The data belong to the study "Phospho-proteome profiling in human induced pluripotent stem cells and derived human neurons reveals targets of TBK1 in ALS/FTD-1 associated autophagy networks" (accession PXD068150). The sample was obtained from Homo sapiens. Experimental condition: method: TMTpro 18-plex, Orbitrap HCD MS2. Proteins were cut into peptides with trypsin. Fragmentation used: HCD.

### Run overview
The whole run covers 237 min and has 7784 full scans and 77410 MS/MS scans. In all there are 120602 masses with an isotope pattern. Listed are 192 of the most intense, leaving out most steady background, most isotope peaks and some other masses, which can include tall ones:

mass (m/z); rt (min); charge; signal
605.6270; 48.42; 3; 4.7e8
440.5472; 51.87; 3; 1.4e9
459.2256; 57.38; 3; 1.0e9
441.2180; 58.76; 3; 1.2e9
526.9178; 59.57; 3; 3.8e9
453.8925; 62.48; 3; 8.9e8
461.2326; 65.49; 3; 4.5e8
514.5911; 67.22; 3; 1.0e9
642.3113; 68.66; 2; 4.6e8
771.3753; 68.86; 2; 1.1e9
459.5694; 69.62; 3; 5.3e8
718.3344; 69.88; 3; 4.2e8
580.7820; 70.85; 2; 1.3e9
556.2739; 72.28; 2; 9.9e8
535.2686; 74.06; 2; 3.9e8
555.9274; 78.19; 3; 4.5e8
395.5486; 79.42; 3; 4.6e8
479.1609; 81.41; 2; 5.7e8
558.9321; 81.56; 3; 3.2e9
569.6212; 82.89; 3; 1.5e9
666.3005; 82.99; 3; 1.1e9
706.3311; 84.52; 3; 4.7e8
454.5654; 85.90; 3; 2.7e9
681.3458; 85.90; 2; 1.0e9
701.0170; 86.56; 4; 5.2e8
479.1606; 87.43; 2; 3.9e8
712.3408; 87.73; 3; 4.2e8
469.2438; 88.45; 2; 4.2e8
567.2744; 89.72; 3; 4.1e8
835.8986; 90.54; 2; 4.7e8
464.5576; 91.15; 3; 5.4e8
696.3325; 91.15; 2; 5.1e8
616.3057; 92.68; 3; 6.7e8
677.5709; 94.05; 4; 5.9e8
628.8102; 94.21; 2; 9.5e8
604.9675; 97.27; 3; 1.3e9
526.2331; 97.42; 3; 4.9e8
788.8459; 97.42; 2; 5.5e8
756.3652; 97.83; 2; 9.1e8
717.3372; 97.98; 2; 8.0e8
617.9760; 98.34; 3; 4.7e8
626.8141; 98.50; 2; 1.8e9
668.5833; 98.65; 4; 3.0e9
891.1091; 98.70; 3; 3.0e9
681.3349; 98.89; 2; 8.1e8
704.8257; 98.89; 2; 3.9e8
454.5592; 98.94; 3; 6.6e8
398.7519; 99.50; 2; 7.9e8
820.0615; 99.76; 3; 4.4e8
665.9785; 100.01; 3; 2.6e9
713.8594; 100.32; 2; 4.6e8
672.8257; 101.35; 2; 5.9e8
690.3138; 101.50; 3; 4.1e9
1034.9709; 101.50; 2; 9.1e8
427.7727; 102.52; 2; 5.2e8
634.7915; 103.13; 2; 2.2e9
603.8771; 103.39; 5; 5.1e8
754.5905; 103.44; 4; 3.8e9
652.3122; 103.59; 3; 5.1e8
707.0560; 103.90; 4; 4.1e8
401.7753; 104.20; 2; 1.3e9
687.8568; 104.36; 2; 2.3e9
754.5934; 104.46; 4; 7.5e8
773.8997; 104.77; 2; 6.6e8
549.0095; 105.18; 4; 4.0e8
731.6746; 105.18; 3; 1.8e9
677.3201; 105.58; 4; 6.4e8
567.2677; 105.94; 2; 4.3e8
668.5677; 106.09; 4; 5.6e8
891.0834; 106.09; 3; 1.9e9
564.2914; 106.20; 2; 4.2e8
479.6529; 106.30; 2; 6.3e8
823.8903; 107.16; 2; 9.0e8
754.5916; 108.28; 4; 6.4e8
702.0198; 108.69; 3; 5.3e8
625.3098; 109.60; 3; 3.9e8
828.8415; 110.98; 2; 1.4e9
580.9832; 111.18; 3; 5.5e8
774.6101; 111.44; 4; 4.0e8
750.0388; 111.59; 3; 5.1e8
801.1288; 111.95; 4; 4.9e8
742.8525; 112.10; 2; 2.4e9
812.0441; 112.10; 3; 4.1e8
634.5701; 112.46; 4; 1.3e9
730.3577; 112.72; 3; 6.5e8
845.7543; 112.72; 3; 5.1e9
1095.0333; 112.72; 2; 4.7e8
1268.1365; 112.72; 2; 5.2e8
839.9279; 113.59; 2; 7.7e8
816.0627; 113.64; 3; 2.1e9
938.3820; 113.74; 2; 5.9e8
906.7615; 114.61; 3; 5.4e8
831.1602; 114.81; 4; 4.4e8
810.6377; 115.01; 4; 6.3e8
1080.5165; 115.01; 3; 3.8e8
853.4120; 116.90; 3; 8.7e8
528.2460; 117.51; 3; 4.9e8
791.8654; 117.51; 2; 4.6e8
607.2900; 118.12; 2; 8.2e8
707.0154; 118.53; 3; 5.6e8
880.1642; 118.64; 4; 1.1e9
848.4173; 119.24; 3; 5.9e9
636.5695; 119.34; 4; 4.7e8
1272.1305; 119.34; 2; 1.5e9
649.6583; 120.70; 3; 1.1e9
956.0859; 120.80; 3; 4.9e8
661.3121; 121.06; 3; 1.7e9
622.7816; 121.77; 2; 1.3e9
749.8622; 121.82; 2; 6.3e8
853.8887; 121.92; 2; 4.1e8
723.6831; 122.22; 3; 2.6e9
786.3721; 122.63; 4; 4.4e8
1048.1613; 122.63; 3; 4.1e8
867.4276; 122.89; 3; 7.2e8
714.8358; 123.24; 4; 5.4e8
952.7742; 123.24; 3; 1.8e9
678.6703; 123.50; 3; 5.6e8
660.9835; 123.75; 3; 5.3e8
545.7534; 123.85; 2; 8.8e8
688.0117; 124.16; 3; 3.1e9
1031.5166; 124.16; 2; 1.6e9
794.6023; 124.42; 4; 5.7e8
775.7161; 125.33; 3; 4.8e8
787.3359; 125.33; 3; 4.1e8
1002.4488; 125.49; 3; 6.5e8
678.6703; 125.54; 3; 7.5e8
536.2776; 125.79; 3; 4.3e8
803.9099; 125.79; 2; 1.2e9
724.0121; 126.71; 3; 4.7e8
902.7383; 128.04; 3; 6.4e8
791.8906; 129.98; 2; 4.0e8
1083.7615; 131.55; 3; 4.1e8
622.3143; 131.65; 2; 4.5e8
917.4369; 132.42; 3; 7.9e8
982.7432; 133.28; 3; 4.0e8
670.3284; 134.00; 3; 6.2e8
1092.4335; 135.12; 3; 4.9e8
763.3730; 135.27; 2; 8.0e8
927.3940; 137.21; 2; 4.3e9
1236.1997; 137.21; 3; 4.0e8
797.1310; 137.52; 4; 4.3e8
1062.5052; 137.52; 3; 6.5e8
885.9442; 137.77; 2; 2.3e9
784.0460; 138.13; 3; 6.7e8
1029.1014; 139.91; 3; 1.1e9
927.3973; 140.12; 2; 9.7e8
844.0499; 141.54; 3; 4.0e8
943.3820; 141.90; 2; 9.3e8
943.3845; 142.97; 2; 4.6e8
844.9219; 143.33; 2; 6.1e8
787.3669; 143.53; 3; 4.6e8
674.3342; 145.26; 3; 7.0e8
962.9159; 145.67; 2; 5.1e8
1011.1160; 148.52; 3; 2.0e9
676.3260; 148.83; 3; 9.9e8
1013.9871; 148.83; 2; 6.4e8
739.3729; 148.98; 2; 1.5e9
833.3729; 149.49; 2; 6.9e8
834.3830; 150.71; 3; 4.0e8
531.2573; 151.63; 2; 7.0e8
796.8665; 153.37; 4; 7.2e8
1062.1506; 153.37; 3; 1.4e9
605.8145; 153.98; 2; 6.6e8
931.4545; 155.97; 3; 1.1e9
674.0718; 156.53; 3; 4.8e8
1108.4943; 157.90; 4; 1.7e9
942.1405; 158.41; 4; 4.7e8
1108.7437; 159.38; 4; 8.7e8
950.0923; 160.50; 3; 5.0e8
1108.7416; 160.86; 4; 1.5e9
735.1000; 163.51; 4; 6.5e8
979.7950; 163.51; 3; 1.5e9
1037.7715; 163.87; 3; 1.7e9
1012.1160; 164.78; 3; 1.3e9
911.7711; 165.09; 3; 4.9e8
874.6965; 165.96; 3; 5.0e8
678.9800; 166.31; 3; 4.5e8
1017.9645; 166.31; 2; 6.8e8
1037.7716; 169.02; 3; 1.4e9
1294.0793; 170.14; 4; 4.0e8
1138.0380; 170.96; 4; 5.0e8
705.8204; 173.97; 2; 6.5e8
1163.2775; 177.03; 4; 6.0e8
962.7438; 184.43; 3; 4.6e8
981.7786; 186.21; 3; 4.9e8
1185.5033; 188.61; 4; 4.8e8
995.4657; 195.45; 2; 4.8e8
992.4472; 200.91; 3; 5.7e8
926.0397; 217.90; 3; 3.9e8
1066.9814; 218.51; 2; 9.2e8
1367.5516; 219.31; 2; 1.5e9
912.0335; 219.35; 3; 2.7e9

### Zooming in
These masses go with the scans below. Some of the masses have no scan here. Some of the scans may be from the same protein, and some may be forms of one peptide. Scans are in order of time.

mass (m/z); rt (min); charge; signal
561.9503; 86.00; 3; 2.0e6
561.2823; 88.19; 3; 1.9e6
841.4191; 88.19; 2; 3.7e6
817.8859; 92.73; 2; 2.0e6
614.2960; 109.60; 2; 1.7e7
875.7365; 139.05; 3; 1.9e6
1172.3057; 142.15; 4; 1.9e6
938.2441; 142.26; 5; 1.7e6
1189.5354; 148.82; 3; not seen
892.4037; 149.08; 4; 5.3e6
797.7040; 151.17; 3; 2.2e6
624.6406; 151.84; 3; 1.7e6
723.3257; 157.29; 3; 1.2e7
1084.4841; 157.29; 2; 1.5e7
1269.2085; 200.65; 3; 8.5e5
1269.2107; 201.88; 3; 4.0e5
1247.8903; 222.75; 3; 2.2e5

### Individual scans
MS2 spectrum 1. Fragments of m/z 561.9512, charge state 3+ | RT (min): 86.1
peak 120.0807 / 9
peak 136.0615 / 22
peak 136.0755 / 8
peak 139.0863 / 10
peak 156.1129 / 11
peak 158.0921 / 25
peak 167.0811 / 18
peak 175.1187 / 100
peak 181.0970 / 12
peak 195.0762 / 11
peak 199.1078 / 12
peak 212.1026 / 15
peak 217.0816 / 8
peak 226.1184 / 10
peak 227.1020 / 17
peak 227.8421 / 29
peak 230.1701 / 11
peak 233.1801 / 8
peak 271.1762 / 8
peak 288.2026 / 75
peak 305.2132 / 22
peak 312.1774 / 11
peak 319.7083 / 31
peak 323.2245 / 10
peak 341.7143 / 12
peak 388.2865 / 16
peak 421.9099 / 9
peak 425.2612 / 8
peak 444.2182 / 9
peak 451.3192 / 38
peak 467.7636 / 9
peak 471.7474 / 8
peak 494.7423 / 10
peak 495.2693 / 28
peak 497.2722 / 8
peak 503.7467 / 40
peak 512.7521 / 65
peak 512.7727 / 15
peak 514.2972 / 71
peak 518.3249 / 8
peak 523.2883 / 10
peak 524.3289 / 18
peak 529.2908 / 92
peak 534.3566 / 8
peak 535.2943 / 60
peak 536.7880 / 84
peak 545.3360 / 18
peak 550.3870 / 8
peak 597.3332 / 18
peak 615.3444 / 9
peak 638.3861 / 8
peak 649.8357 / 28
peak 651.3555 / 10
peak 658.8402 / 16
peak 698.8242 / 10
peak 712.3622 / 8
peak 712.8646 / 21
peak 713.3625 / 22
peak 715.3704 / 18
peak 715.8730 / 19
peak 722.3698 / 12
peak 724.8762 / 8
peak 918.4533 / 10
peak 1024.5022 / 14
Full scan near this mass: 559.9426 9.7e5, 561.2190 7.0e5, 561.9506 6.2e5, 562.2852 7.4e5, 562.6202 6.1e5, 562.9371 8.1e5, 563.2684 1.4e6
Proposed peptide: no peptide assigned

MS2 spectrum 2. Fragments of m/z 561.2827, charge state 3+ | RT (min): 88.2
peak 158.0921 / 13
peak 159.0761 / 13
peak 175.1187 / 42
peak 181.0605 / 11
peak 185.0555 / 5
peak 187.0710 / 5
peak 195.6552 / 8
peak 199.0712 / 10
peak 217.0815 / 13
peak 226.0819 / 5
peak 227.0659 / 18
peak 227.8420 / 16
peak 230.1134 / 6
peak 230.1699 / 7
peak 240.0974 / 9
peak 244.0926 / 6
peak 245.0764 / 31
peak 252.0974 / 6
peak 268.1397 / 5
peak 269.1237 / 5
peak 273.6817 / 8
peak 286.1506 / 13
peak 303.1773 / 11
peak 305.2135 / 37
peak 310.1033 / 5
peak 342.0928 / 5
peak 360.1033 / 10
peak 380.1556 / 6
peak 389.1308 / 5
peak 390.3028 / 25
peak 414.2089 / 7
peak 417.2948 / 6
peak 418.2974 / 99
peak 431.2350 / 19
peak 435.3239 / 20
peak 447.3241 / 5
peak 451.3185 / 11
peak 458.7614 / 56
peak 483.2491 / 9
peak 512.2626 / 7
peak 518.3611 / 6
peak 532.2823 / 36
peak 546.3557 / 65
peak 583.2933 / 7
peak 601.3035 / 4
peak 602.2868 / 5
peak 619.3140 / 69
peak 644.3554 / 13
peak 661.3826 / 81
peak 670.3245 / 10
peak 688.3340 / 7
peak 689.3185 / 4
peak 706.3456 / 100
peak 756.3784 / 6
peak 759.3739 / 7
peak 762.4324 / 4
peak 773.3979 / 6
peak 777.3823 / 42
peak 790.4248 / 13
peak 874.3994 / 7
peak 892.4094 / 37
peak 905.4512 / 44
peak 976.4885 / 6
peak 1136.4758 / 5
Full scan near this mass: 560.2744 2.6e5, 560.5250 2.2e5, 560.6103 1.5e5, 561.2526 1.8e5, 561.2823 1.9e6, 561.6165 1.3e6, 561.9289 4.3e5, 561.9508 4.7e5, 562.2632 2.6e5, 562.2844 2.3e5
Proposed peptide: [TMTpro]-LQDEDASSTQQR (prob. 99%)
Source protein: R3H domain-containing protein 1 (R3HDM1, Q15032)
What each peak is:
y1: 175.1187
y2: 303.1773
y3: 431.2350
y4: 532.2823
y5: 619.3140
y6: 706.3456
y7: 777.3823
y8: 892.4094
y10: 1136.4758
b1: 418.2974
b2: 546.3557
b3: 661.3826
b4: 790.4248
b5: 905.4512
b6: 976.4885
y1-NH3: 158.0921
y2-NH3: 286.1506
y3-NH3: 414.2089
y5-H2O: 601.3035
y5-NH3: 602.2868
y6-H2O: 688.3340
y6-NH3: 689.3185
y7-H2O: 759.3739
y8-H2O: 874.3994
b3-NH3: 644.3554
b4-NH3: 773.3979
a1: 390.3028
a2: 518.3611
a4: 762.4324
internal-AS: 159.0761
internal-DA: 187.0710
internal-DE-CO: 217.0815
internal-DE-H2O: 227.0659
internal-TQ: 230.1134
internal-QD: 244.0926
internal-DE: 245.0764
internal-DED-H2O: 342.0928
internal-DED: 360.1033
cleaved tag: 305.2135

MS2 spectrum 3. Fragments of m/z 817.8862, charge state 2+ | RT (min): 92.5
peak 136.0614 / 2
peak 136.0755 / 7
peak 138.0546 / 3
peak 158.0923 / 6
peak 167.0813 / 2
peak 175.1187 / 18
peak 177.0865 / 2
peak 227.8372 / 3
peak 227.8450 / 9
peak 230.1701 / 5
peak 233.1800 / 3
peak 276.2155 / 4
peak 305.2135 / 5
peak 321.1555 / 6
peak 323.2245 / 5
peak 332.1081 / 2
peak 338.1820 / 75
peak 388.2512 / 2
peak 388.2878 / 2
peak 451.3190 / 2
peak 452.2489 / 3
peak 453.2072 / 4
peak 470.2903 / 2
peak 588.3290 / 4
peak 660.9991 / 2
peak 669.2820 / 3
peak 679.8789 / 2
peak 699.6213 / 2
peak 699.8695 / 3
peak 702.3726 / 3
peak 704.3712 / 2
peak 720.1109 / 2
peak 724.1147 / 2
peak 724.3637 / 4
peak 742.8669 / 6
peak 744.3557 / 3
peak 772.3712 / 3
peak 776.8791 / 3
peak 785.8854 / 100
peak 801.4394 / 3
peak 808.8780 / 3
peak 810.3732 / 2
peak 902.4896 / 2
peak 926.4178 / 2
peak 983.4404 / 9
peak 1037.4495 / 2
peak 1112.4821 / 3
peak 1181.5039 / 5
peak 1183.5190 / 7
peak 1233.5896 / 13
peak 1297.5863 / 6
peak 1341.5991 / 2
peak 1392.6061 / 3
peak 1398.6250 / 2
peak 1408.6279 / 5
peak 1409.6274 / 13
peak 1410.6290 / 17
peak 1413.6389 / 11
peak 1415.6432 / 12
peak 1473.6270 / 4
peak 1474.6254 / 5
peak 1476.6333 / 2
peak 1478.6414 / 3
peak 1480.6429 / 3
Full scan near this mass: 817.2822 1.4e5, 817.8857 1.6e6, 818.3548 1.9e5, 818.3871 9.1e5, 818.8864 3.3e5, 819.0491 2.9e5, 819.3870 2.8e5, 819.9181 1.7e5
Proposed peptide: [TMTpro]-M[Oxidation]AEGGVTSEDYR (prob. 99%)
Source protein: Ataxin-3 (ATXN3, P54252)
What each peak is:
y1: 175.1187
y2: 338.1820
y3: 453.2072
y5: 669.2820
y8: 926.4178
y9: 983.4404
y10: 1112.4821
y11: 1183.5190
b1: 452.2489
b10: 1297.5863
y1-NH3: 158.0923
y2-NH3: 321.1555
b3-CH4SO: 588.3290
b5-CH4SO: 702.3726
b6-CH4SO: 801.4394
b7-CH4SO: 902.4896
b10-CH4SO: 1233.5896
precursor-CH4SO(2+): 785.8854
precursor-H2O(2+): 808.8780
internal-SED: 332.1081
immonium Y: 136.0755
cleaved tag: 305.2135

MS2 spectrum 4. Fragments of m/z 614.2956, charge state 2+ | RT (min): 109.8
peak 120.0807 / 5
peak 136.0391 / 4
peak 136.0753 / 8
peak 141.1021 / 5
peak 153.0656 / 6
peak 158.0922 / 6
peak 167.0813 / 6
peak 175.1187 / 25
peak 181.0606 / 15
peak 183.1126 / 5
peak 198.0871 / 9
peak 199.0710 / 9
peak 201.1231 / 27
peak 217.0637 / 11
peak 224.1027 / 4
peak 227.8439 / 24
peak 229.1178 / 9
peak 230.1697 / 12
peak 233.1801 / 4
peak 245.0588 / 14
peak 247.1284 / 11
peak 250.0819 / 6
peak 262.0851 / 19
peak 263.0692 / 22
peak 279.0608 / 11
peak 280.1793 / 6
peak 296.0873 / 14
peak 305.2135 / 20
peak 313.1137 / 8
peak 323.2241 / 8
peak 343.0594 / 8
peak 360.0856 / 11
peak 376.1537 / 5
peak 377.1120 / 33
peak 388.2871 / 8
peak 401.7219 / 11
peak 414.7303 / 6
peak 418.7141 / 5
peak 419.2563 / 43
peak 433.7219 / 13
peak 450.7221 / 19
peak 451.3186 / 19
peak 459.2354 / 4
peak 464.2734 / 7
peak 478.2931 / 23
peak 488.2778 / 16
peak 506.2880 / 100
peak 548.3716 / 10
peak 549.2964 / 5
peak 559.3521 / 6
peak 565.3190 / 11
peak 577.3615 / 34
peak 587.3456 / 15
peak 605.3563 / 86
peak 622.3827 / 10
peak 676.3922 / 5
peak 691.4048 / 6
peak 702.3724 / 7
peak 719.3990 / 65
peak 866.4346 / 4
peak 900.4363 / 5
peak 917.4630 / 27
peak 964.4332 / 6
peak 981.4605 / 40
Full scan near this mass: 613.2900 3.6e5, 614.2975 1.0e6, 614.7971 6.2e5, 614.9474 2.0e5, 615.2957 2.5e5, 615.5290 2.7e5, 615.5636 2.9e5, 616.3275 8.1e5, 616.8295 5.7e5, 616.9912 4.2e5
Proposed peptide: [TMTpro]-NSVNM[Oxidation]DLD (prob. 99%)
Source protein: Heat shock protein 105 kDa (HSPH1, Q92598)
What each peak is:
y2: 247.1284
b1: 419.2563
b2: 506.2880
b3: 605.3563
b4: 719.3990
b5: 866.4346
b6: 981.4605
y2-H2O: 229.1178
b2-H2O: 488.2778
b3-H2O: 587.3456
b4-NH3: 702.3724
b6-CH4SO: 917.4630
b6-NH3: 964.4332
a2: 478.2931
a3: 577.3615
a4: 691.4048
internal-NM[Oxidation]: 262.0851
internal-M[Oxidation]D: 263.0692
internal-M[Oxidation]DL: 376.1537
internal-NM[Oxidation]D: 377.1120
cleaved tag: 305.2135

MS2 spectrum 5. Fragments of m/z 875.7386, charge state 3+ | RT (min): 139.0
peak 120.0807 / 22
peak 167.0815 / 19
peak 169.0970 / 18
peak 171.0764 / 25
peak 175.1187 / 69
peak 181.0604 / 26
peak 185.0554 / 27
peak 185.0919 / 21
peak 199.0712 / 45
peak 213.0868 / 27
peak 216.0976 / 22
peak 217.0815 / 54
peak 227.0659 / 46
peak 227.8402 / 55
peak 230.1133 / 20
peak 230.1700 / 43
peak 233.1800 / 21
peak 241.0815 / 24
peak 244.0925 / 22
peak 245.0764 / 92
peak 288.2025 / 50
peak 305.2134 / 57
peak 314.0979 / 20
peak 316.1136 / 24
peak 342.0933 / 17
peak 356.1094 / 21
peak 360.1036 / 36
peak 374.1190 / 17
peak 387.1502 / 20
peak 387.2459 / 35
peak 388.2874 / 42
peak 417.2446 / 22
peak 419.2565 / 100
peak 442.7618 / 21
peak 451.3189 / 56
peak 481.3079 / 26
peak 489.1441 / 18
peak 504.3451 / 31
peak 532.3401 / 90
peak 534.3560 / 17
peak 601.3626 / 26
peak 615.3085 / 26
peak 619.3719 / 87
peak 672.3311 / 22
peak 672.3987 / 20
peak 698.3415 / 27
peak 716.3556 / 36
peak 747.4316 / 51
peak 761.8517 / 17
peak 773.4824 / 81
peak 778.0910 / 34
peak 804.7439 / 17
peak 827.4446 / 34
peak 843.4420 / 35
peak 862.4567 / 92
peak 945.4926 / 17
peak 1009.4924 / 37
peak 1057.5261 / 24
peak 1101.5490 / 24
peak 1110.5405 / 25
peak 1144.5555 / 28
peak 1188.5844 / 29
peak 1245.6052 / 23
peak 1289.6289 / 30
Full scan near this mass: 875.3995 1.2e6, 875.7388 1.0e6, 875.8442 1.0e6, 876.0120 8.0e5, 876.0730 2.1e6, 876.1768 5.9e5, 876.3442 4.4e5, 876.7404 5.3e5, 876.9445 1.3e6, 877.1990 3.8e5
Proposed peptide: [TMTpro]-NISQDM[Oxidation]TQTSGTNLTS[Phospho]EELR (prob. 95%)
Source protein: Ataxin-3 (ATXN3, P54252)
What each peak is:
y1: 175.1187
y2: 288.2025
y3: 417.2446
b1: 419.2565
b2: 532.3401
b3: 619.3719
b4: 747.4316
b5: 862.4567
b6: 1009.4924
b7: 1110.5405
y5-H3PO4: 615.3085
y6-H3PO4: 716.3556
y10-H3PO4: 1101.5490
y11-H3PO4: 1188.5844
y12-H3PO4: 1289.6289
b3-H2O: 601.3626
b6-CH4SO: 945.4926
a2: 504.3451
cleaved tag: 305.2134

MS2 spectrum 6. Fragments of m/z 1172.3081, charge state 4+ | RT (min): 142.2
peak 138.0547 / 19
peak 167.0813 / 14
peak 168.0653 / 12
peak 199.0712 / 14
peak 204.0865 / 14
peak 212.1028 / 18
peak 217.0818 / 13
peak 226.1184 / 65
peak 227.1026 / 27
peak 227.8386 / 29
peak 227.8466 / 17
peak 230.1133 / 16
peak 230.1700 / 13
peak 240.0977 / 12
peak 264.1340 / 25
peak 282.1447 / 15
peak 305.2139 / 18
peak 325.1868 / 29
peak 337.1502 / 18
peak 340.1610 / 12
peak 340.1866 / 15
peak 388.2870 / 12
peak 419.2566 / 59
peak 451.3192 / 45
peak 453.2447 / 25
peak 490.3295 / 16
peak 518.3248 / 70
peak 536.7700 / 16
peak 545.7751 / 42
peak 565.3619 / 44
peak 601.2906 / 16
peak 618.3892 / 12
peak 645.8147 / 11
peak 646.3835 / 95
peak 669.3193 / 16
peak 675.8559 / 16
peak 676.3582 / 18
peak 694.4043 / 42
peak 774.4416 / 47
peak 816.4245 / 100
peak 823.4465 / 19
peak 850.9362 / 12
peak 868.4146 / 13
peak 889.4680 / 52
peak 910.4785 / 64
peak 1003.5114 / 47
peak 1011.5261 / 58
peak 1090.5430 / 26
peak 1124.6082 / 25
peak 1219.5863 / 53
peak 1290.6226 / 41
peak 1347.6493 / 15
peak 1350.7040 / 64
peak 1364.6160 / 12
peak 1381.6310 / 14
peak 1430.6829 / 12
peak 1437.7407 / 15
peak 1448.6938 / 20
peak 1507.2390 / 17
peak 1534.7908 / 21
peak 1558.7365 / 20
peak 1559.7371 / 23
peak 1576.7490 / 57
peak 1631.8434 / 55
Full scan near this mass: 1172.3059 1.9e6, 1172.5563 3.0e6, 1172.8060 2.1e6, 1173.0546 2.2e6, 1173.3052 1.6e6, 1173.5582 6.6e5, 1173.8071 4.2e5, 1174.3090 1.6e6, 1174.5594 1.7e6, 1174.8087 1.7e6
Proposed peptide: [TMTpro]-NVQQDNSEAGTQPQVQTDAQQTSQS[Phospho]PPSPELTSEENK[TMTpro] (prob. 80%) or [TMTpro]-NVQQDNSEAGTQPQVQTDAQQTS[Phospho]QSPPSPELTSEENK[TMTpro] (prob. 10%) or [TMTpro]-NVQQDNSEAGTQPQVQT[Phospho]DAQQTSQSPPSPELTSEENK[TMTpro] (prob. 5%) or [TMTpro]-NVQQDNSEAGTQPQVQTDAQQT[Phospho]SQSPPSPELTSEENK[TMTpro] (prob. 5%)
The peaks do not settle the modification site.
Source protein: Heat shock protein 105 kDa (HSPH1, Q92598)
What each peak is for the first candidate:
y1: 451.3192
y2: 565.3619
y3: 694.4043
y4: 823.4465
y5: 910.4785
y6: 1011.5261
y7: 1124.6082
y9: 1350.7040
y9(2+): 675.8559
y10: 1437.7407
y11: 1534.7908
y12: 1631.8434
y12(2+): 816.4245
b1: 419.2566
b2: 518.3248
b3: 646.3835
b4: 774.4416
b5: 889.4680
b6: 1003.5114
b7: 1090.5430
b8: 1219.5863
b9: 1290.6226
b10: 1347.6493
b11: 1448.6938
b12: 1576.7490
y13-H3PO4(2+): 850.9362
b11-H2O: 1430.6829
b12-H2O: 1558.7365
a2: 490.3295
a3: 618.3892
internal-SE-H2O: 199.0712
internal-TQ-H2O: 212.1028
internal-SE: 217.0818
internal-QP: 226.1184
internal-PE: 227.1026
internal-TQ: 230.1133
internal-PPS-H2O: 264.1340
internal-PPS: 282.1447
internal-PQV: 325.1868
internal-PEL: 340.1866
internal-QPQV: 453.2447
internal-PQVQTD: 669.3193
cleaved tag: 305.2139
y9(2+) iso1: 676.3582
b12-H2O iso1: 1559.7371

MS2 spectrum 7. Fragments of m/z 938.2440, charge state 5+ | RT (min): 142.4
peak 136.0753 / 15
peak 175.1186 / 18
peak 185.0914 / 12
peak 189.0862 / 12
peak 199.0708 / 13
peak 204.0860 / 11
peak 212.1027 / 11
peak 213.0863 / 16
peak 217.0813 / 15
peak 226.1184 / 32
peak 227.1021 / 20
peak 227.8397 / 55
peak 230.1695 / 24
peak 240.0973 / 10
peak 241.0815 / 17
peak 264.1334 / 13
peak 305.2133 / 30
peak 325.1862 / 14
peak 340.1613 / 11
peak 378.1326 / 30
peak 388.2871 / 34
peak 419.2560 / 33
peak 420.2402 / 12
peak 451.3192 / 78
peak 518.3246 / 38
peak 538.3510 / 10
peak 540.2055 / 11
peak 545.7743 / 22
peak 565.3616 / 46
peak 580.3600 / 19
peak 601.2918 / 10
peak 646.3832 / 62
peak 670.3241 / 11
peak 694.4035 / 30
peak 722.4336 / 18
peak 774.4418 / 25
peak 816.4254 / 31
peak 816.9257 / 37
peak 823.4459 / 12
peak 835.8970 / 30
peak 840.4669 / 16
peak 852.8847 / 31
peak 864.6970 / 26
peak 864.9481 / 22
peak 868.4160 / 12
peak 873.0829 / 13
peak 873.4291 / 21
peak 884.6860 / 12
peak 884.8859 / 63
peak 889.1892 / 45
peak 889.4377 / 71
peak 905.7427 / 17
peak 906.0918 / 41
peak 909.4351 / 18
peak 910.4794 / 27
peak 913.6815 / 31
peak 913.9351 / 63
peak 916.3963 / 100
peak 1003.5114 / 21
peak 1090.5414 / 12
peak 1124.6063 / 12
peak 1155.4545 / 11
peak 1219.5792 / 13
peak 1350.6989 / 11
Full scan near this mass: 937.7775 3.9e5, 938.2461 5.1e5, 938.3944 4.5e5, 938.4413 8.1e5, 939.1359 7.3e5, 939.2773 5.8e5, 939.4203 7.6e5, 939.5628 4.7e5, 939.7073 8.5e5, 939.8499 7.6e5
Proposed peptide: [TMTpro]-NVQQDNSEAGTQPQVQTDAQQTSQS[Phospho]PPSPELTSEENK[TMTpro] via the M+1 peak (prob. 45%) or [TMTpro]-NVQQDNSEAGTQPQVQTDAQQTS[Phospho]QSPPSPELTSEENK[TMTpro] via the M+1 peak (prob. 15%) or [TMTpro]-NVQQDNSEAGT[Phospho]QPQVQTDAQQTSQSPPSPELTSEENK[TMTpro] via the M+1 peak (prob. 10%) or [TMTpro]-NVQQDNSEAGTQPQVQTDAQQTSQSPPS[Phospho]PELTSEENK[TMTpro] via the M+1 peak (prob. 10%) or other (prob. 20%)
The peaks do not settle the modification site.
Source protein: Heat shock protein 105 kDa (HSPH1, Q92598), if the peptide is right
What each peak is for the first candidate:
y1: 451.3192
y2: 565.3616
y3: 694.4035
y4: 823.4459
y5: 910.4794
y7: 1124.6063
y9: 1350.6989
y12(2+): 816.4254
b1: 419.2560
b2: 518.3246
b3: 646.3832
b4: 774.4418
b6: 1003.5114
b7: 1090.5414
b8: 1219.5792
internal-PQV: 325.1862
cleaved tag: 305.2133
y12(2+) iso1: 816.9257

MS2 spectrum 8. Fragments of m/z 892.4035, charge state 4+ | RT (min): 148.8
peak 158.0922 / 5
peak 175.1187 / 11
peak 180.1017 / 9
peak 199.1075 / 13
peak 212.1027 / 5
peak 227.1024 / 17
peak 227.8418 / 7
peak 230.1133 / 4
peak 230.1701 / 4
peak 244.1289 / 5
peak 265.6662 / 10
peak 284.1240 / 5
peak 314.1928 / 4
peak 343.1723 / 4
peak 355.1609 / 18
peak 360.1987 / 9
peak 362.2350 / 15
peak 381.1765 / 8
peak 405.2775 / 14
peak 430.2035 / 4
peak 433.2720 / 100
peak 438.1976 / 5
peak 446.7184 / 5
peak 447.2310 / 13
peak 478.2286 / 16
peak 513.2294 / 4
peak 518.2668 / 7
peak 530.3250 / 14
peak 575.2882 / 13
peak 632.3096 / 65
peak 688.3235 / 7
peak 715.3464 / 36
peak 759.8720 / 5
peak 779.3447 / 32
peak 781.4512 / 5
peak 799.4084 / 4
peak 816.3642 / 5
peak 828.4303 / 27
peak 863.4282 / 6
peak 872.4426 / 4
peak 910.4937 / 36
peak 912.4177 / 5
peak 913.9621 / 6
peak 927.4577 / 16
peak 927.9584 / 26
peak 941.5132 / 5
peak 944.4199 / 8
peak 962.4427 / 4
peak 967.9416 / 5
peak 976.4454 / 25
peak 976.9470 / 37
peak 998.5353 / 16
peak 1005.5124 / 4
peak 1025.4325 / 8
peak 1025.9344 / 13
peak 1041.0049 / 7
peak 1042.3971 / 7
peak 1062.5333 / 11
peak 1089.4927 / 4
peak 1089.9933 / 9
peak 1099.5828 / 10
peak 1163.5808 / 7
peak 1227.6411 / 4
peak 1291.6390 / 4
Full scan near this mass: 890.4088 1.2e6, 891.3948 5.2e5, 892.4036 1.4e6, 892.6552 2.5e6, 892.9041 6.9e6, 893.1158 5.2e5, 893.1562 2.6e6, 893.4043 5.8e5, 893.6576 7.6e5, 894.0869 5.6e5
Proposed peptide: [TMTpro]-GAPPPGEPGLS[Phospho]HS[Phospho]GSEQPEQTGLLM[Oxidation]GGASGGAR (prob. 40%) or [TMTpro]-GAPPPGEPGLS[Phospho]HSGS[Phospho]EQPEQTGLLM[Oxidation]GGASGGAR (prob. 35%) or [TMTpro]-GAPPPGEPGLSHS[Phospho]GS[Phospho]EQPEQTGLLM[Oxidation]GGASGGAR (prob. 25%)
The peaks do not settle the modification site.
Source protein: Basal cell adhesion molecule (BCAM, P50895)
What each peak is for the first candidate:
y1: 175.1187
y4: 360.1987
y5: 447.2310
y6: 518.2668
y7: 575.2882
y8: 632.3096
y9: 779.3447
y10(2+): 446.7184
y11: 1005.5124
y12: 1062.5333
y13: 1163.5808
y14: 1291.6390
b1: 362.2350
b2: 433.2720
b3: 530.3250
b6: 781.4512
b7: 910.4937
b17(2+): 1025.4325
y1-NH3: 158.0922
y4-NH3: 343.1723
y5-NH3: 430.2035
y9-CH4SO: 715.3464
y10-CH4SO: 828.4303
y11-CH4SO: 941.5132
y12-CH4SO: 998.5353
y13-CH4SO: 1099.5828
y14-CH4SO: 1227.6411
b16-H3PO4(2+): 912.4177
b17-H3PO4(2+): 976.4454
b19-H3PO4(2+): 1089.4927
a2: 405.2775
internal-EP-CO: 199.1075
internal-QT-H2O: 212.1027
internal-EP: 227.1024
internal-QT: 230.1133
internal-PGE: 284.1240
internal-EQP: 355.1609
internal-PPGE: 381.1765
internal-PGEPG: 438.1976
internal-PPPGE: 478.2286
internal-PEQTG: 513.2294
b17-H3PO4(2+) iso1: 976.9470
b17(2+) iso1: 1025.9344
b19-H3PO4(2+) iso1: 1089.9933

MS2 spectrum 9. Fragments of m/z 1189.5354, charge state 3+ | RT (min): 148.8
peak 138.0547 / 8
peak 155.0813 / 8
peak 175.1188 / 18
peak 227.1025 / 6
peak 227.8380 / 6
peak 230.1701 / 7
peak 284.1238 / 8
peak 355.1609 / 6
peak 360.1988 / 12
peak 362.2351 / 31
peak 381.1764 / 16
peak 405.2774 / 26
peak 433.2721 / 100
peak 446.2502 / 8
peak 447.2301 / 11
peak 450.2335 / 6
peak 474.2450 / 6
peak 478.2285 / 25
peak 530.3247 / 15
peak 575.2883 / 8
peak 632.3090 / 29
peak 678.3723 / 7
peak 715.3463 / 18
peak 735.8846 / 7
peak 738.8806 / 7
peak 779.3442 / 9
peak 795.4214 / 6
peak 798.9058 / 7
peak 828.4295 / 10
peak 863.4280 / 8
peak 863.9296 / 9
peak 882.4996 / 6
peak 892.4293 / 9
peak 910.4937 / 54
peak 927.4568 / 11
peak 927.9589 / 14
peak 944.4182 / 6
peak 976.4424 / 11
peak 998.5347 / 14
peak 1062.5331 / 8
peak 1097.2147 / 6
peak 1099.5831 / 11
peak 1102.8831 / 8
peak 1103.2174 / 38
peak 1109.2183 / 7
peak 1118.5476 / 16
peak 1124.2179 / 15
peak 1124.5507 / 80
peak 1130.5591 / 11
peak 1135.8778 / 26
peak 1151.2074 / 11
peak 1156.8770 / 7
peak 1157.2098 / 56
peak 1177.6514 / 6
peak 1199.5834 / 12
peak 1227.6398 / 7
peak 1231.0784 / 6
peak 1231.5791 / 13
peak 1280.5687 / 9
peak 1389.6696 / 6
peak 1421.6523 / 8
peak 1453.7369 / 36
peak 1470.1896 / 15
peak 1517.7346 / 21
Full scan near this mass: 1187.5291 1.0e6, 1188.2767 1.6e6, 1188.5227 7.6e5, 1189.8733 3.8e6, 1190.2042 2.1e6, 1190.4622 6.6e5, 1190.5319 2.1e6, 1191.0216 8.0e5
Proposed peptide: [TMTpro]-GAPPPGEPGLS[Phospho]HSGS[Phospho]EQPEQTGLLM[Oxidation]GGASGGAR (prob. 60%) or [TMTpro]-GAPPPGEPGLSHS[Phospho]GS[Phospho]EQPEQTGLLM[Oxidation]GGASGGAR (prob. 25%) or [TMTpro]-GAPPPGEPGLS[Phospho]HS[Phospho]GSEQPEQTGLLM[Oxidation]GGASGGAR (prob. 10%)
The peaks do not settle the modification site.
Source protein: Basal cell adhesion molecule (BCAM, P50895)
What each peak is for the first candidate:
y1: 175.1188
y4: 360.1988
y5: 447.2301
y7: 575.2883
y8: 632.3090
y9: 779.3442
y10: 892.4293
y12: 1062.5331
y16: 1517.7346
b1: 362.2351
b2: 433.2721
b3: 530.3247
b7: 910.4937
b10: 1177.6514
y9-CH4SO: 715.3463
y10-CH4SO: 828.4295
y12-CH4SO: 998.5347
y13-CH4SO: 1099.5831
y14-CH4SO: 1227.6398
y16-CH4SO: 1453.7369
b13-H3PO4(2+): 735.8846
b17-H3PO4(2+): 976.4424
a2: 405.2774
a7: 882.4996
precursor-H3PO4(3+): 1156.8770
internal-PG: 155.0813
internal-EP: 227.1025
internal-PGE: 284.1238
internal-EQP: 355.1609
internal-PPGE: 381.1764
internal-PPPGE: 478.2285

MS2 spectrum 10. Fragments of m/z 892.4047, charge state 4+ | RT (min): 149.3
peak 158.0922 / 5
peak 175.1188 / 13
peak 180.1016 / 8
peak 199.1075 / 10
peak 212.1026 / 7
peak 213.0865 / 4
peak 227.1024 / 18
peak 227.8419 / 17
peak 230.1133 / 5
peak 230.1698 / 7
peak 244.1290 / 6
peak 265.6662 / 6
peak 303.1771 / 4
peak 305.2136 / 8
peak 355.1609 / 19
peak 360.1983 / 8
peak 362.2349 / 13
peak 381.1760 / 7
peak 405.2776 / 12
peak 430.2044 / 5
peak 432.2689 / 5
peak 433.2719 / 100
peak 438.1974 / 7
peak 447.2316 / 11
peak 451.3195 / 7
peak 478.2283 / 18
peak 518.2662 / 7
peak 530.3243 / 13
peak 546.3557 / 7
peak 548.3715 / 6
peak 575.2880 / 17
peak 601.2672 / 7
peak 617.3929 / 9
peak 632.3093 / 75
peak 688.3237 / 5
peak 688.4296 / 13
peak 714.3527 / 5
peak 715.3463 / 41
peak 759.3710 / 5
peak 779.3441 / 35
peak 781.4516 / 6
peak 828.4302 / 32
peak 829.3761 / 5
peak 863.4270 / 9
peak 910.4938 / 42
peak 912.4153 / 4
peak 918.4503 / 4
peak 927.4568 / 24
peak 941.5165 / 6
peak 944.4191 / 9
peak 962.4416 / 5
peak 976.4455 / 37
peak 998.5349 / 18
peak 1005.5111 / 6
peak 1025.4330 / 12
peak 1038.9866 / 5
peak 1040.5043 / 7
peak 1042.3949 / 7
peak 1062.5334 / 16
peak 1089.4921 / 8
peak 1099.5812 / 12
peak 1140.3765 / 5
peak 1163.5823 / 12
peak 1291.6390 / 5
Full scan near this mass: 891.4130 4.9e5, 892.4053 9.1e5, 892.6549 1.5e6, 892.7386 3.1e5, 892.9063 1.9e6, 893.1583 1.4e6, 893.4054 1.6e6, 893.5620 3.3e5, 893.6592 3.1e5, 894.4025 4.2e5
Proposed peptide: [TMTpro]-GAPPPGEPGLS[Phospho]HS[Phospho]GSEQPEQTGLLM[Oxidation]GGASGGAR (prob. 40%) or [TMTpro]-GAPPPGEPGLS[Phospho]HSGS[Phospho]EQPEQTGLLM[Oxidation]GGASGGAR (prob. 35%) or [TMTpro]-GAPPPGEPGLSHS[Phospho]GS[Phospho]EQPEQTGLLM[Oxidation]GGASGGAR (prob. 20%)
The peaks do not settle the modification site.
Source protein: Basal cell adhesion molecule (BCAM, P50895)
What each peak is for the first candidate:
y1: 175.1188
y3: 303.1771
y4: 360.1983
y5: 447.2316
y6: 518.2662
y7: 575.2880
y8: 632.3093
y9: 779.3441
y11: 1005.5111
y12: 1062.5334
y13: 1163.5823
y14: 1291.6390
y16(2+): 759.3710
b1: 362.2349
b2: 433.2719
b3: 530.3243
b6: 781.4516
b7: 910.4938
b17(2+): 1025.4330
y1-NH3: 158.0922
y5-NH3: 430.2044
y9-CH4SO: 715.3463
y10-CH4SO: 828.4302
y11-CH4SO: 941.5165
y12-CH4SO: 998.5349
y13-CH4SO: 1099.5812
b16-H3PO4(2+): 912.4153
b17-H3PO4(2+): 976.4455
b19-H3PO4(2+): 1089.4921
a2: 405.2776
internal-EP-CO: 199.1075
internal-QT-H2O: 212.1026
internal-EP: 227.1024
internal-QT: 230.1133
internal-EQP: 355.1609
internal-PPGE: 381.1760
internal-PGEPG: 438.1974
internal-PPPGE: 478.2283
cleaved tag: 305.2136

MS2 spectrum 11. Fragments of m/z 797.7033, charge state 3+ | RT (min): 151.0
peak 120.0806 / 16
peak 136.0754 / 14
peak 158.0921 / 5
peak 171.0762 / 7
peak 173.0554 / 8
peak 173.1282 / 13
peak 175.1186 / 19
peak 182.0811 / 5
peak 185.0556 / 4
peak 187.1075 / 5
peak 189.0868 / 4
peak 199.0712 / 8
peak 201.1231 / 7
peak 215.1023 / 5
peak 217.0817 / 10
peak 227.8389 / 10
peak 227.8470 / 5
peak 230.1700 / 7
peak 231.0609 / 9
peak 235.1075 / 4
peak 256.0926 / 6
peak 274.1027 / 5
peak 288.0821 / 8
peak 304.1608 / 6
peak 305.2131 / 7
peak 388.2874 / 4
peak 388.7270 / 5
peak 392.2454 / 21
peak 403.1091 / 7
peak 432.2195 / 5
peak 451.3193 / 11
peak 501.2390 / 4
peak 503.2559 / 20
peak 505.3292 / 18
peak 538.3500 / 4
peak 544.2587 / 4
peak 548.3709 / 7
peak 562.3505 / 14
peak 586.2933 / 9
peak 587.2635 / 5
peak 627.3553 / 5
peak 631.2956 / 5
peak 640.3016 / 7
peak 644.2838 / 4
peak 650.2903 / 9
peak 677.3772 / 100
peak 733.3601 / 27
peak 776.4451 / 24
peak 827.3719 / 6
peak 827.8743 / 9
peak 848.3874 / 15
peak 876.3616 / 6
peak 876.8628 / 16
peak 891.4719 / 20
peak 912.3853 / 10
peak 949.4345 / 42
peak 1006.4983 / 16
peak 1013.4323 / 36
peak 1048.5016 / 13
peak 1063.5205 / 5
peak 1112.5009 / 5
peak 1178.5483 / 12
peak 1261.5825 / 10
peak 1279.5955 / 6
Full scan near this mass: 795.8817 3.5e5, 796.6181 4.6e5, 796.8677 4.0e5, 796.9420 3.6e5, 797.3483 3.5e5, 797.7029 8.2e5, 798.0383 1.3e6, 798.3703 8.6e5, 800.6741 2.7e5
Proposed peptide: [TMTpro]-SLGDVDDGDTVTDFM[Oxidation]AQER (prob. 99%)
Source protein: Ribosome-releasing factor 2, mitochondrial (GFM2, Q969S9)
What each peak is:
y1: 175.1186
y2: 304.1608
y3: 432.2195
y4: 503.2559
y5: 650.2903
y7: 912.3853
y8: 1013.4323
y9: 1112.5009
b1: 392.2454
b2: 505.3292
b3: 562.3505
b4: 677.3772
b5: 776.4451
b6: 891.4719
b7: 1006.4983
b8: 1063.5205
b9: 1178.5483
b10: 1279.5955
y1-NH3: 158.0921
y5-CH4SO: 586.2933
y6-CH4SO: 733.3601
y7-CH4SO: 848.3874
y8-CH4SO: 949.4345
y9-CH4SO: 1048.5016
b10-H2O: 1261.5825
internal-GD: 173.0554
internal-TV-CO: 173.1282
internal-DV-CO: 187.1075
internal-DT-CO: 189.0868
internal-DT-H2O: 199.0712
internal-TV: 201.1231
internal-DV: 215.1023
internal-DT: 217.0817
internal-DD: 231.0609
internal-GDT-H2O: 256.0926
internal-GDT: 274.1027
internal-DDG: 288.0821
internal-DDGD: 403.1091
immonium F: 120.0806
cleaved tag: 305.2131

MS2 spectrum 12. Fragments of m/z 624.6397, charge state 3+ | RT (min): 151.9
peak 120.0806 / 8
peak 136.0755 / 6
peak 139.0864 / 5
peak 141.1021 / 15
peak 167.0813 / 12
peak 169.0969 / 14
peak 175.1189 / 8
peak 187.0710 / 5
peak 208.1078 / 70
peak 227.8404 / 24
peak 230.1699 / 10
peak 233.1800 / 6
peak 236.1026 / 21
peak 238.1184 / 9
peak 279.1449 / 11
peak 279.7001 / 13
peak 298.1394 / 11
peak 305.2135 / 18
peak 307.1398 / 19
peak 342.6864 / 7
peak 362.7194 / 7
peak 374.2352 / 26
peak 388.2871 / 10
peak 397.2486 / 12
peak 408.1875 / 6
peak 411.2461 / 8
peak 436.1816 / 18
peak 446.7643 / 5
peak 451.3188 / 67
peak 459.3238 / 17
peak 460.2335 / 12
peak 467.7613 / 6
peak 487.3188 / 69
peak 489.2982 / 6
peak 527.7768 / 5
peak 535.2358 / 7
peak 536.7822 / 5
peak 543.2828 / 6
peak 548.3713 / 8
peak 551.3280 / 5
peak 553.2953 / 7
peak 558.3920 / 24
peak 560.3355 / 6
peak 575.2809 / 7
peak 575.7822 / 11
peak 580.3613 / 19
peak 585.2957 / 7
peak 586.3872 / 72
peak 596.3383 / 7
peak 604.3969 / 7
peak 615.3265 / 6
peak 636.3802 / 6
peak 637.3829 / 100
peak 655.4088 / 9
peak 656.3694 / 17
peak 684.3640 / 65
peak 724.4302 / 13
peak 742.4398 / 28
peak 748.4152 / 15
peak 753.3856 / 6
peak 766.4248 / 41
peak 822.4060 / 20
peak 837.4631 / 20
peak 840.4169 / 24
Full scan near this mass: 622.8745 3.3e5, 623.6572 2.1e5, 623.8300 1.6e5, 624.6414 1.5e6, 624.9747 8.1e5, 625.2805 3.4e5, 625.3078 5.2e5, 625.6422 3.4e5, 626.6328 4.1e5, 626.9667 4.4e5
Proposed peptide: [TMTpro]-S[Phospho]LVSS[Phospho]PAEGEK[TMTpro] (prob. 65%) or [TMTpro]-S[Phospho]LVS[Phospho]SPAEGEK[TMTpro] (prob. 30%)
The peaks do not settle the modification site.
Source protein: Zinc finger and BTB domain-containing protein 8B (ZBTB8B, Q8NAP8)
What each peak is for the first candidate:
y1: 451.3188
y2: 580.3613
y3: 637.3829
y4: 766.4248
y5: 837.4631
y6(2+): 467.7613
b2: 585.2957
b3: 684.3640
y4-H2O: 748.4152
b2-H3PO4: 487.3188
b3-H3PO4: 586.3872
b4-H2O: 753.3856
b5-H3PO4: 840.4169
a3: 656.3694
internal-PA-CO: 141.1021
internal-PA: 169.0969
internal-EG: 187.0710
internal-PAE: 298.1394
cleaved tag: 305.2135

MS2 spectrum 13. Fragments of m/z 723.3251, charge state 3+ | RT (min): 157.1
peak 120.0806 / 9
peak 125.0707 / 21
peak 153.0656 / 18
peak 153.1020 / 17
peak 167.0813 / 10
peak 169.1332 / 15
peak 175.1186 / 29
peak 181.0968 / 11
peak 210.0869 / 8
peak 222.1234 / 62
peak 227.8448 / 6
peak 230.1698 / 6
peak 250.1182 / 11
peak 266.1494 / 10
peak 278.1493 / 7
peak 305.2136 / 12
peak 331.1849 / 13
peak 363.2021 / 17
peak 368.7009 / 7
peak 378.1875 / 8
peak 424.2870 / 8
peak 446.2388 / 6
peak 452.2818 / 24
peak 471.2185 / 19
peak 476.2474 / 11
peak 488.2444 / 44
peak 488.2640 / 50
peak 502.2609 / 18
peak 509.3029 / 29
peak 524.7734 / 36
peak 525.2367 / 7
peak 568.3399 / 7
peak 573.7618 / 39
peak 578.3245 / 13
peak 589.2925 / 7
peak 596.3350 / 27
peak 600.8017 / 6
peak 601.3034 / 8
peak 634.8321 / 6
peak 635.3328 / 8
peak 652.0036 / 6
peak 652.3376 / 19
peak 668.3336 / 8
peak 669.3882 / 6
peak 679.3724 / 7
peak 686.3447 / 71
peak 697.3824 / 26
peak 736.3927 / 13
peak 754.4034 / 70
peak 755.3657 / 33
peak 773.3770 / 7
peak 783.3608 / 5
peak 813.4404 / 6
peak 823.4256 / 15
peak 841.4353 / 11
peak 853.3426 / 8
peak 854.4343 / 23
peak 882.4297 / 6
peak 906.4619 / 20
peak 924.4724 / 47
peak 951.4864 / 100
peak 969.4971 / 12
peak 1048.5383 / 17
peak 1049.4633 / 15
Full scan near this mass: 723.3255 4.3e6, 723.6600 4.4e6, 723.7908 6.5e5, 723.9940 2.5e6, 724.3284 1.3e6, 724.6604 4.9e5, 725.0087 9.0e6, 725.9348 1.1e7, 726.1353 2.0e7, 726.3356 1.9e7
Proposed peptide: [TMTpro]-FGSTGST[Phospho]PPVS[Phospho]PTPSER (prob. 95%)
Source protein: Myocardin-related transcription factor A (MRTFA, Q969V6)
What each peak is:
y1: 175.1186
y4: 488.2444
y5: 589.2925
y6: 686.3447
y7: 853.3426
y9: 1049.4633
y9(2+): 525.2367
y10(2+): 573.7618
b1: 452.2818
b2: 509.3029
b3: 596.3350
b4: 697.3824
b5: 754.4034
b6: 841.4353
y4-NH3: 471.2185
y6-H2O: 668.3336
y7-H3PO4: 755.3657
y7-H3PO4(2+): 378.1875
y8-H3PO4: 854.4343
y9-H3PO4: 951.4864
y9-H3PO4(2+): 476.2474
y10-H3PO4: 1048.5383
y10-H3PO4(2+): 524.7734
b3-H2O: 578.3245
b4-H2O: 679.3724
b5-H2O: 736.3927
b6-H2O: 823.4256
b7-H3PO4: 924.4724
a1: 424.2870
a3: 568.3399
a4: 669.3882
a6: 813.4404
immonium F: 120.0806
cleaved tag: 305.2136

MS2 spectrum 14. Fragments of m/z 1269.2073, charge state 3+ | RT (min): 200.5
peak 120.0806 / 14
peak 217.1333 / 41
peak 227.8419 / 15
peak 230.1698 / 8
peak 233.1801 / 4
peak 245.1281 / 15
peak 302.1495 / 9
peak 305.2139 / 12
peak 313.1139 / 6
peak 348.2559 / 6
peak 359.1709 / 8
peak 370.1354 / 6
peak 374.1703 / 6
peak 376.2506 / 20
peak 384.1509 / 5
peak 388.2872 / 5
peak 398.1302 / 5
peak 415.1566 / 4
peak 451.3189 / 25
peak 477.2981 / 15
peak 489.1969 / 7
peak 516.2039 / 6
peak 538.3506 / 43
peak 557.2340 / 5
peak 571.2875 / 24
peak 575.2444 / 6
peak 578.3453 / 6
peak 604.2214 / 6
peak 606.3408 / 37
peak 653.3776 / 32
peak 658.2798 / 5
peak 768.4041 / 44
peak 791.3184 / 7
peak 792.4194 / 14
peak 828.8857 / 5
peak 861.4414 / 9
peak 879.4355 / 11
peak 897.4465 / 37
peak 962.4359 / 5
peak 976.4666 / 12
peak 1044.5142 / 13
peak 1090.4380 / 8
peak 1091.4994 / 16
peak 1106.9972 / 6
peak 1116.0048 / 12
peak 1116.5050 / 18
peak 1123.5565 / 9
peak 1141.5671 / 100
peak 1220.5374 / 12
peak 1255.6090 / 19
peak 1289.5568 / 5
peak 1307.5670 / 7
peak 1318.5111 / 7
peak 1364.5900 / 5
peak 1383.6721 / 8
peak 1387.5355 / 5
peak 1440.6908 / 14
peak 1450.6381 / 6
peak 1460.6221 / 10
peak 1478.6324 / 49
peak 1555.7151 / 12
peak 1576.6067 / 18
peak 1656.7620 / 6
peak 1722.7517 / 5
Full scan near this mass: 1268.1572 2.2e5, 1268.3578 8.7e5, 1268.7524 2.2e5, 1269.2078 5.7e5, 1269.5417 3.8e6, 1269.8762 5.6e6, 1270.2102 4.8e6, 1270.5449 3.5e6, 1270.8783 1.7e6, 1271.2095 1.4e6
Proposed peptide: [TMTpro]-ATEWS[Phospho]DDESGNPFGGSETNGGANPFEDDSK[TMTpro] (prob. 99%)
Source protein: Protein kinase C and casein kinase substrate in neurons protein 1 (PACSIN1, Q9BY11)
What each peak is:
y1: 451.3189
y2: 538.3506
y3: 653.3776
y4: 768.4041
y5: 897.4465
y6: 1044.5142
y7: 1141.5671
y7(2+): 571.2875
y8: 1255.6090
y10: 1383.6721
y11: 1440.6908
b1: 376.2506
b2: 477.2981
b3: 606.3408
b4: 792.4194
b8: 1318.5111
b11: 1576.6067
y5-H2O: 879.4355
y7-H2O: 1123.5565
y19-NH3(2+): 1106.9972
b5-H3PO4: 861.4414
b6-H3PO4: 976.4666
b7-H3PO4: 1091.4994
b8-H3PO4: 1220.5374
b9-H3PO4: 1307.5670
b9-H2O: 1387.5355
b10-H3PO4: 1364.5900
b11-H3PO4: 1478.6324
b13-H3PO4: 1722.7517
a1: 348.2559
a3: 578.3453
internal-PF-CO: 217.1333
internal-PF: 245.1281
internal-PFG: 302.1495
internal-NPF: 359.1709
internal-PFE: 374.1703
internal-PFED: 489.1969
internal-PFGGSE: 575.2444
internal-PFEDD: 604.2214
immonium F: 120.0806
cleaved tag: 305.2139

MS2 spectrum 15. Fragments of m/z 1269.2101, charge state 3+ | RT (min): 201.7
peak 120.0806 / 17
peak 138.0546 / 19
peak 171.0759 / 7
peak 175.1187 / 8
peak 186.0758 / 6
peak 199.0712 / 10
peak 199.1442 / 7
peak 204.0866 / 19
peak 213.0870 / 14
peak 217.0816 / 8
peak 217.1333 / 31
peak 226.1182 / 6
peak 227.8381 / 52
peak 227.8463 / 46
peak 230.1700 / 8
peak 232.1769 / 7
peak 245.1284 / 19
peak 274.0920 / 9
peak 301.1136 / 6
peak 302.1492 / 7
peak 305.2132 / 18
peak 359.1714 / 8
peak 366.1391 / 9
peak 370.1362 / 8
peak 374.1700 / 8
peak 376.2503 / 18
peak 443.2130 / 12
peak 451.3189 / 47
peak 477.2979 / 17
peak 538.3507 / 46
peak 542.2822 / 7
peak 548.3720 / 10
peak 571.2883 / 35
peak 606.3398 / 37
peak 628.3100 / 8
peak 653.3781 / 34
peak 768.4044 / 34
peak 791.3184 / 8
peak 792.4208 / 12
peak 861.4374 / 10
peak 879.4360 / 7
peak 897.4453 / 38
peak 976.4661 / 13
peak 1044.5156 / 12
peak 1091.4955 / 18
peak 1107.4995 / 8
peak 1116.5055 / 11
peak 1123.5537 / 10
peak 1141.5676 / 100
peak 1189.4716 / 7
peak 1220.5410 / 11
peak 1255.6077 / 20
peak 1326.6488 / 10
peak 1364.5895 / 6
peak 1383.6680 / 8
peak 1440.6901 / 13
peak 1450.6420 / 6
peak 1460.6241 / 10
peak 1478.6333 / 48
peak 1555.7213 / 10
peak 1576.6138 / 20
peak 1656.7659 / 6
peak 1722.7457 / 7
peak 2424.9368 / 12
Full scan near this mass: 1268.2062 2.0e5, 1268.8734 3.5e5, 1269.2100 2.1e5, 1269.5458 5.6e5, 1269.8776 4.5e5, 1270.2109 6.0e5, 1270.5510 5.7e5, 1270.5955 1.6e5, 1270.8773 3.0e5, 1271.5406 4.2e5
The same precursor as scan 14. Shared peaks include that scan's y4, y5, y6, y7, y7(2+), y8, y10 and y11.
Proposed peptide: [TMTpro]-ATEWS[Phospho]DDESGNPFGGSETNGGANPFEDDSK[TMTpro] (prob. 99%)
Source protein: Protein kinase C and casein kinase substrate in neurons protein 1 (PACSIN1, Q9BY11)
What each peak is:
y1: 451.3189
y2: 538.3507
y3: 653.3781
y4: 768.4044
y5: 897.4453
y6: 1044.5156
y7: 1141.5676
y7(2+): 571.2883
y8: 1255.6077
y8(2+): 628.3100
y9: 1326.6488
y10: 1383.6680
y11: 1440.6901
b1: 376.2503
b2: 477.2979
b3: 606.3398
b4: 792.4208
b7: 1189.4716
b11: 1576.6138
y5-H2O: 879.4360
y7-H2O: 1123.5537
b5-H3PO4: 861.4374
b6-H3PO4: 976.4661
b7-H3PO4: 1091.4955
b8-H3PO4: 1220.5410
b10-H3PO4: 1364.5895
b11-H3PO4: 1478.6333
b13-H3PO4: 1722.7457
internal-ES-H2O: 199.0712
internal-ES: 217.0816
internal-PF-CO: 217.1333
internal-PF: 245.1284
internal-PFG: 302.1492
internal-NPF: 359.1714
internal-PFE: 374.1700
immonium F: 120.0806
cleaved tag: 305.2132

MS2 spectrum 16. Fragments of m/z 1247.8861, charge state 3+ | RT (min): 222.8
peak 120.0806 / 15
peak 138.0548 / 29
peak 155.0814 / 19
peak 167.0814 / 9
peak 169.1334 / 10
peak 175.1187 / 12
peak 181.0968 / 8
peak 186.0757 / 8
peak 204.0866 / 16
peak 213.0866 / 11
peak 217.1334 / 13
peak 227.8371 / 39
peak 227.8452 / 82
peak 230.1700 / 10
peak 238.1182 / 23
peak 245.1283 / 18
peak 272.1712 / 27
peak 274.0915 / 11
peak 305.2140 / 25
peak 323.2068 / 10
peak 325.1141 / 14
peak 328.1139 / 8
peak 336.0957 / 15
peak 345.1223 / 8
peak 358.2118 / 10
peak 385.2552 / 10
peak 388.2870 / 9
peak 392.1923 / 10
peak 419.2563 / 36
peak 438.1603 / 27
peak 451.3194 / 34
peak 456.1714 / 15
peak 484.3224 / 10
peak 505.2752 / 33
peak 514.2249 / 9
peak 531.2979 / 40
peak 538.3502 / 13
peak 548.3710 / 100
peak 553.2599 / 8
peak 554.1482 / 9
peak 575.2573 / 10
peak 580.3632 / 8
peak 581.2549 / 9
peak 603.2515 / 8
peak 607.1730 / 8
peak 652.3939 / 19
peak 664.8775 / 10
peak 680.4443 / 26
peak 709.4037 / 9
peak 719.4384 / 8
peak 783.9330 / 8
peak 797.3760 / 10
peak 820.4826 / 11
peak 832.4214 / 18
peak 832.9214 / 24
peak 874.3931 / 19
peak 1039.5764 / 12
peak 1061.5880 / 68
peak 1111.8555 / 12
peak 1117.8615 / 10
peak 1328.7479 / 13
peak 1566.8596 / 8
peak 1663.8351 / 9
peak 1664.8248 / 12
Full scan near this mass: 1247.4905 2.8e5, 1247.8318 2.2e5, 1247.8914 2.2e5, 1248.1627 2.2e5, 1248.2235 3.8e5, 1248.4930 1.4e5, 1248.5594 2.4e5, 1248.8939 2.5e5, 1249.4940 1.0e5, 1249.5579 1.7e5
Proposed peptide: [Acetyl]-AGSDT[Phospho]APFLSQADDPDDGPVPGT[Phospho]PGLPGSTGNPK[TMTpro] (prob. 35%) or [Acetyl]-AGS[Phospho]DTAPFLSQADDPDDGPVPGT[Phospho]PGLPGSTGNPK[TMTpro] (prob. 20%) or other (prob. 45%)
The peaks do not settle the modification site.
Source protein: Protein spinster homolog 1 (SPNS1, Q9H2V7), if the peptide is right
What each peak is for the first candidate:
y1: 451.3194
y2: 548.3710
y4: 719.4384
y5: 820.4826
y8: 1061.5880
y8(2+): 531.2979
y11: 1328.7479
y11(2+): 664.8775
y14: 1663.8351
y14(2+): 832.4214
b5: 554.1482
b5-H3PO4: 456.1714
b6-H2O: 607.1730
internal-DDP: 328.1139
internal-PGT[Phospho]: 336.0957
internal-PFL: 358.2118
internal-PGSTGN: 514.2249
internal-PDDGPV: 581.2549
internal-PGT[Phospho]PGL: 603.2515
immonium F: 120.0806
cleaved tag: 305.2140
y14(2+) iso1: 832.9214
y14 iso1: 1664.8248

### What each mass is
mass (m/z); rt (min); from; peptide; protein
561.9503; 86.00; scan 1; unassigned; -
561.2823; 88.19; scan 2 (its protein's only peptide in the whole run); [TMTpro]-LQDEDASSTQQR; R3HDM1 (rests on one peptide)
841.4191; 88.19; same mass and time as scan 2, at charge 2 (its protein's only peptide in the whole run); [TMTpro]-LQDEDASSTQQR; R3HDM1 (rests on one peptide)
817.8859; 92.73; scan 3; [TMTpro]-M[Oxidation]AEGGVTSEDYR; ATXN3
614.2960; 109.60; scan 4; [TMTpro]-NSVNM[Oxidation]DLD; HSPH1
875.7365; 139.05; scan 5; [TMTpro]-NISQDM[Oxidation]TQTSGTNLTS[Phospho]EELR; ATXN3
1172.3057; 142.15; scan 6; [TMTpro]-NVQQDNSEAGTQPQVQTDAQQTSQS[Phospho]PPSPELTSEENK[TMTpro] (site uncertain); HSPH1
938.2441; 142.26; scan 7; [TMTpro]-NVQQDNSEAGTQPQVQTDAQQTSQS[Phospho]PPSPELTSEENK[TMTpro] via the M+1 peak (only a guess); HSPH1, if the peptide is right
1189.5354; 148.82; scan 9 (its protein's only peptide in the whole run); [TMTpro]-GAPPPGEPGLS[Phospho]HSGS[Phospho]EQPEQTGLLM[Oxidation]GGASGGAR (site uncertain); BCAM (rests on one peptide)
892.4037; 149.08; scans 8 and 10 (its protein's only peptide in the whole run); [TMTpro]-GAPPPGEPGLS[Phospho]HS[Phospho]GSEQPEQTGLLM[Oxidation]GGASGGAR (site uncertain); BCAM (rests on one peptide)
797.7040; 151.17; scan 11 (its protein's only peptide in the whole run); [TMTpro]-SLGDVDDGDTVTDFM[Oxidation]AQER; GFM2 (rests on one peptide)
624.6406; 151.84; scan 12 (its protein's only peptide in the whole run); [TMTpro]-S[Phospho]LVSS[Phospho]PAEGEK[TMTpro] (site uncertain); ZBTB8B (rests on one peptide)
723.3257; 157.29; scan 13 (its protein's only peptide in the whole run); [TMTpro]-FGSTGST[Phospho]PPVS[Phospho]PTPSER; MRTFA (rests on one peptide)
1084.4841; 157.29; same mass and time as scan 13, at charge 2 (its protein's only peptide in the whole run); [TMTpro]-FGSTGST[Phospho]PPVS[Phospho]PTPSER; MRTFA (rests on one peptide)
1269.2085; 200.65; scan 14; [TMTpro]-ATEWS[Phospho]DDESGNPFGGSETNGGANPFEDDSK[TMTpro]; PACSIN1
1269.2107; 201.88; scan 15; [TMTpro]-ATEWS[Phospho]DDESGNPFGGSETNGGANPFEDDSK[TMTpro]; PACSIN1
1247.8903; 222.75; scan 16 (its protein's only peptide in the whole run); [Acetyl]-AGSDT[Phospho]APFLSQADDPDDGPVPGT[Phospho]PGLPGSTGNPK[TMTpro] (only a guess); SPNS1, if the peptide is right (rests on one peptide)

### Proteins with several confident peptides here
- Scans 3 and 5: 2 peptides of Ataxin-3 (ATXN3, P54252). These scans cover residues 48-59 and 263-282 of its 361 residues.
- Scans 4 and 6: 2 peptides of Heat shock protein 105 kDa (HSPH1, Q92598). These scans cover residues 530-566 and 851-858 of its 858 residues. Scan 7 may belong here too.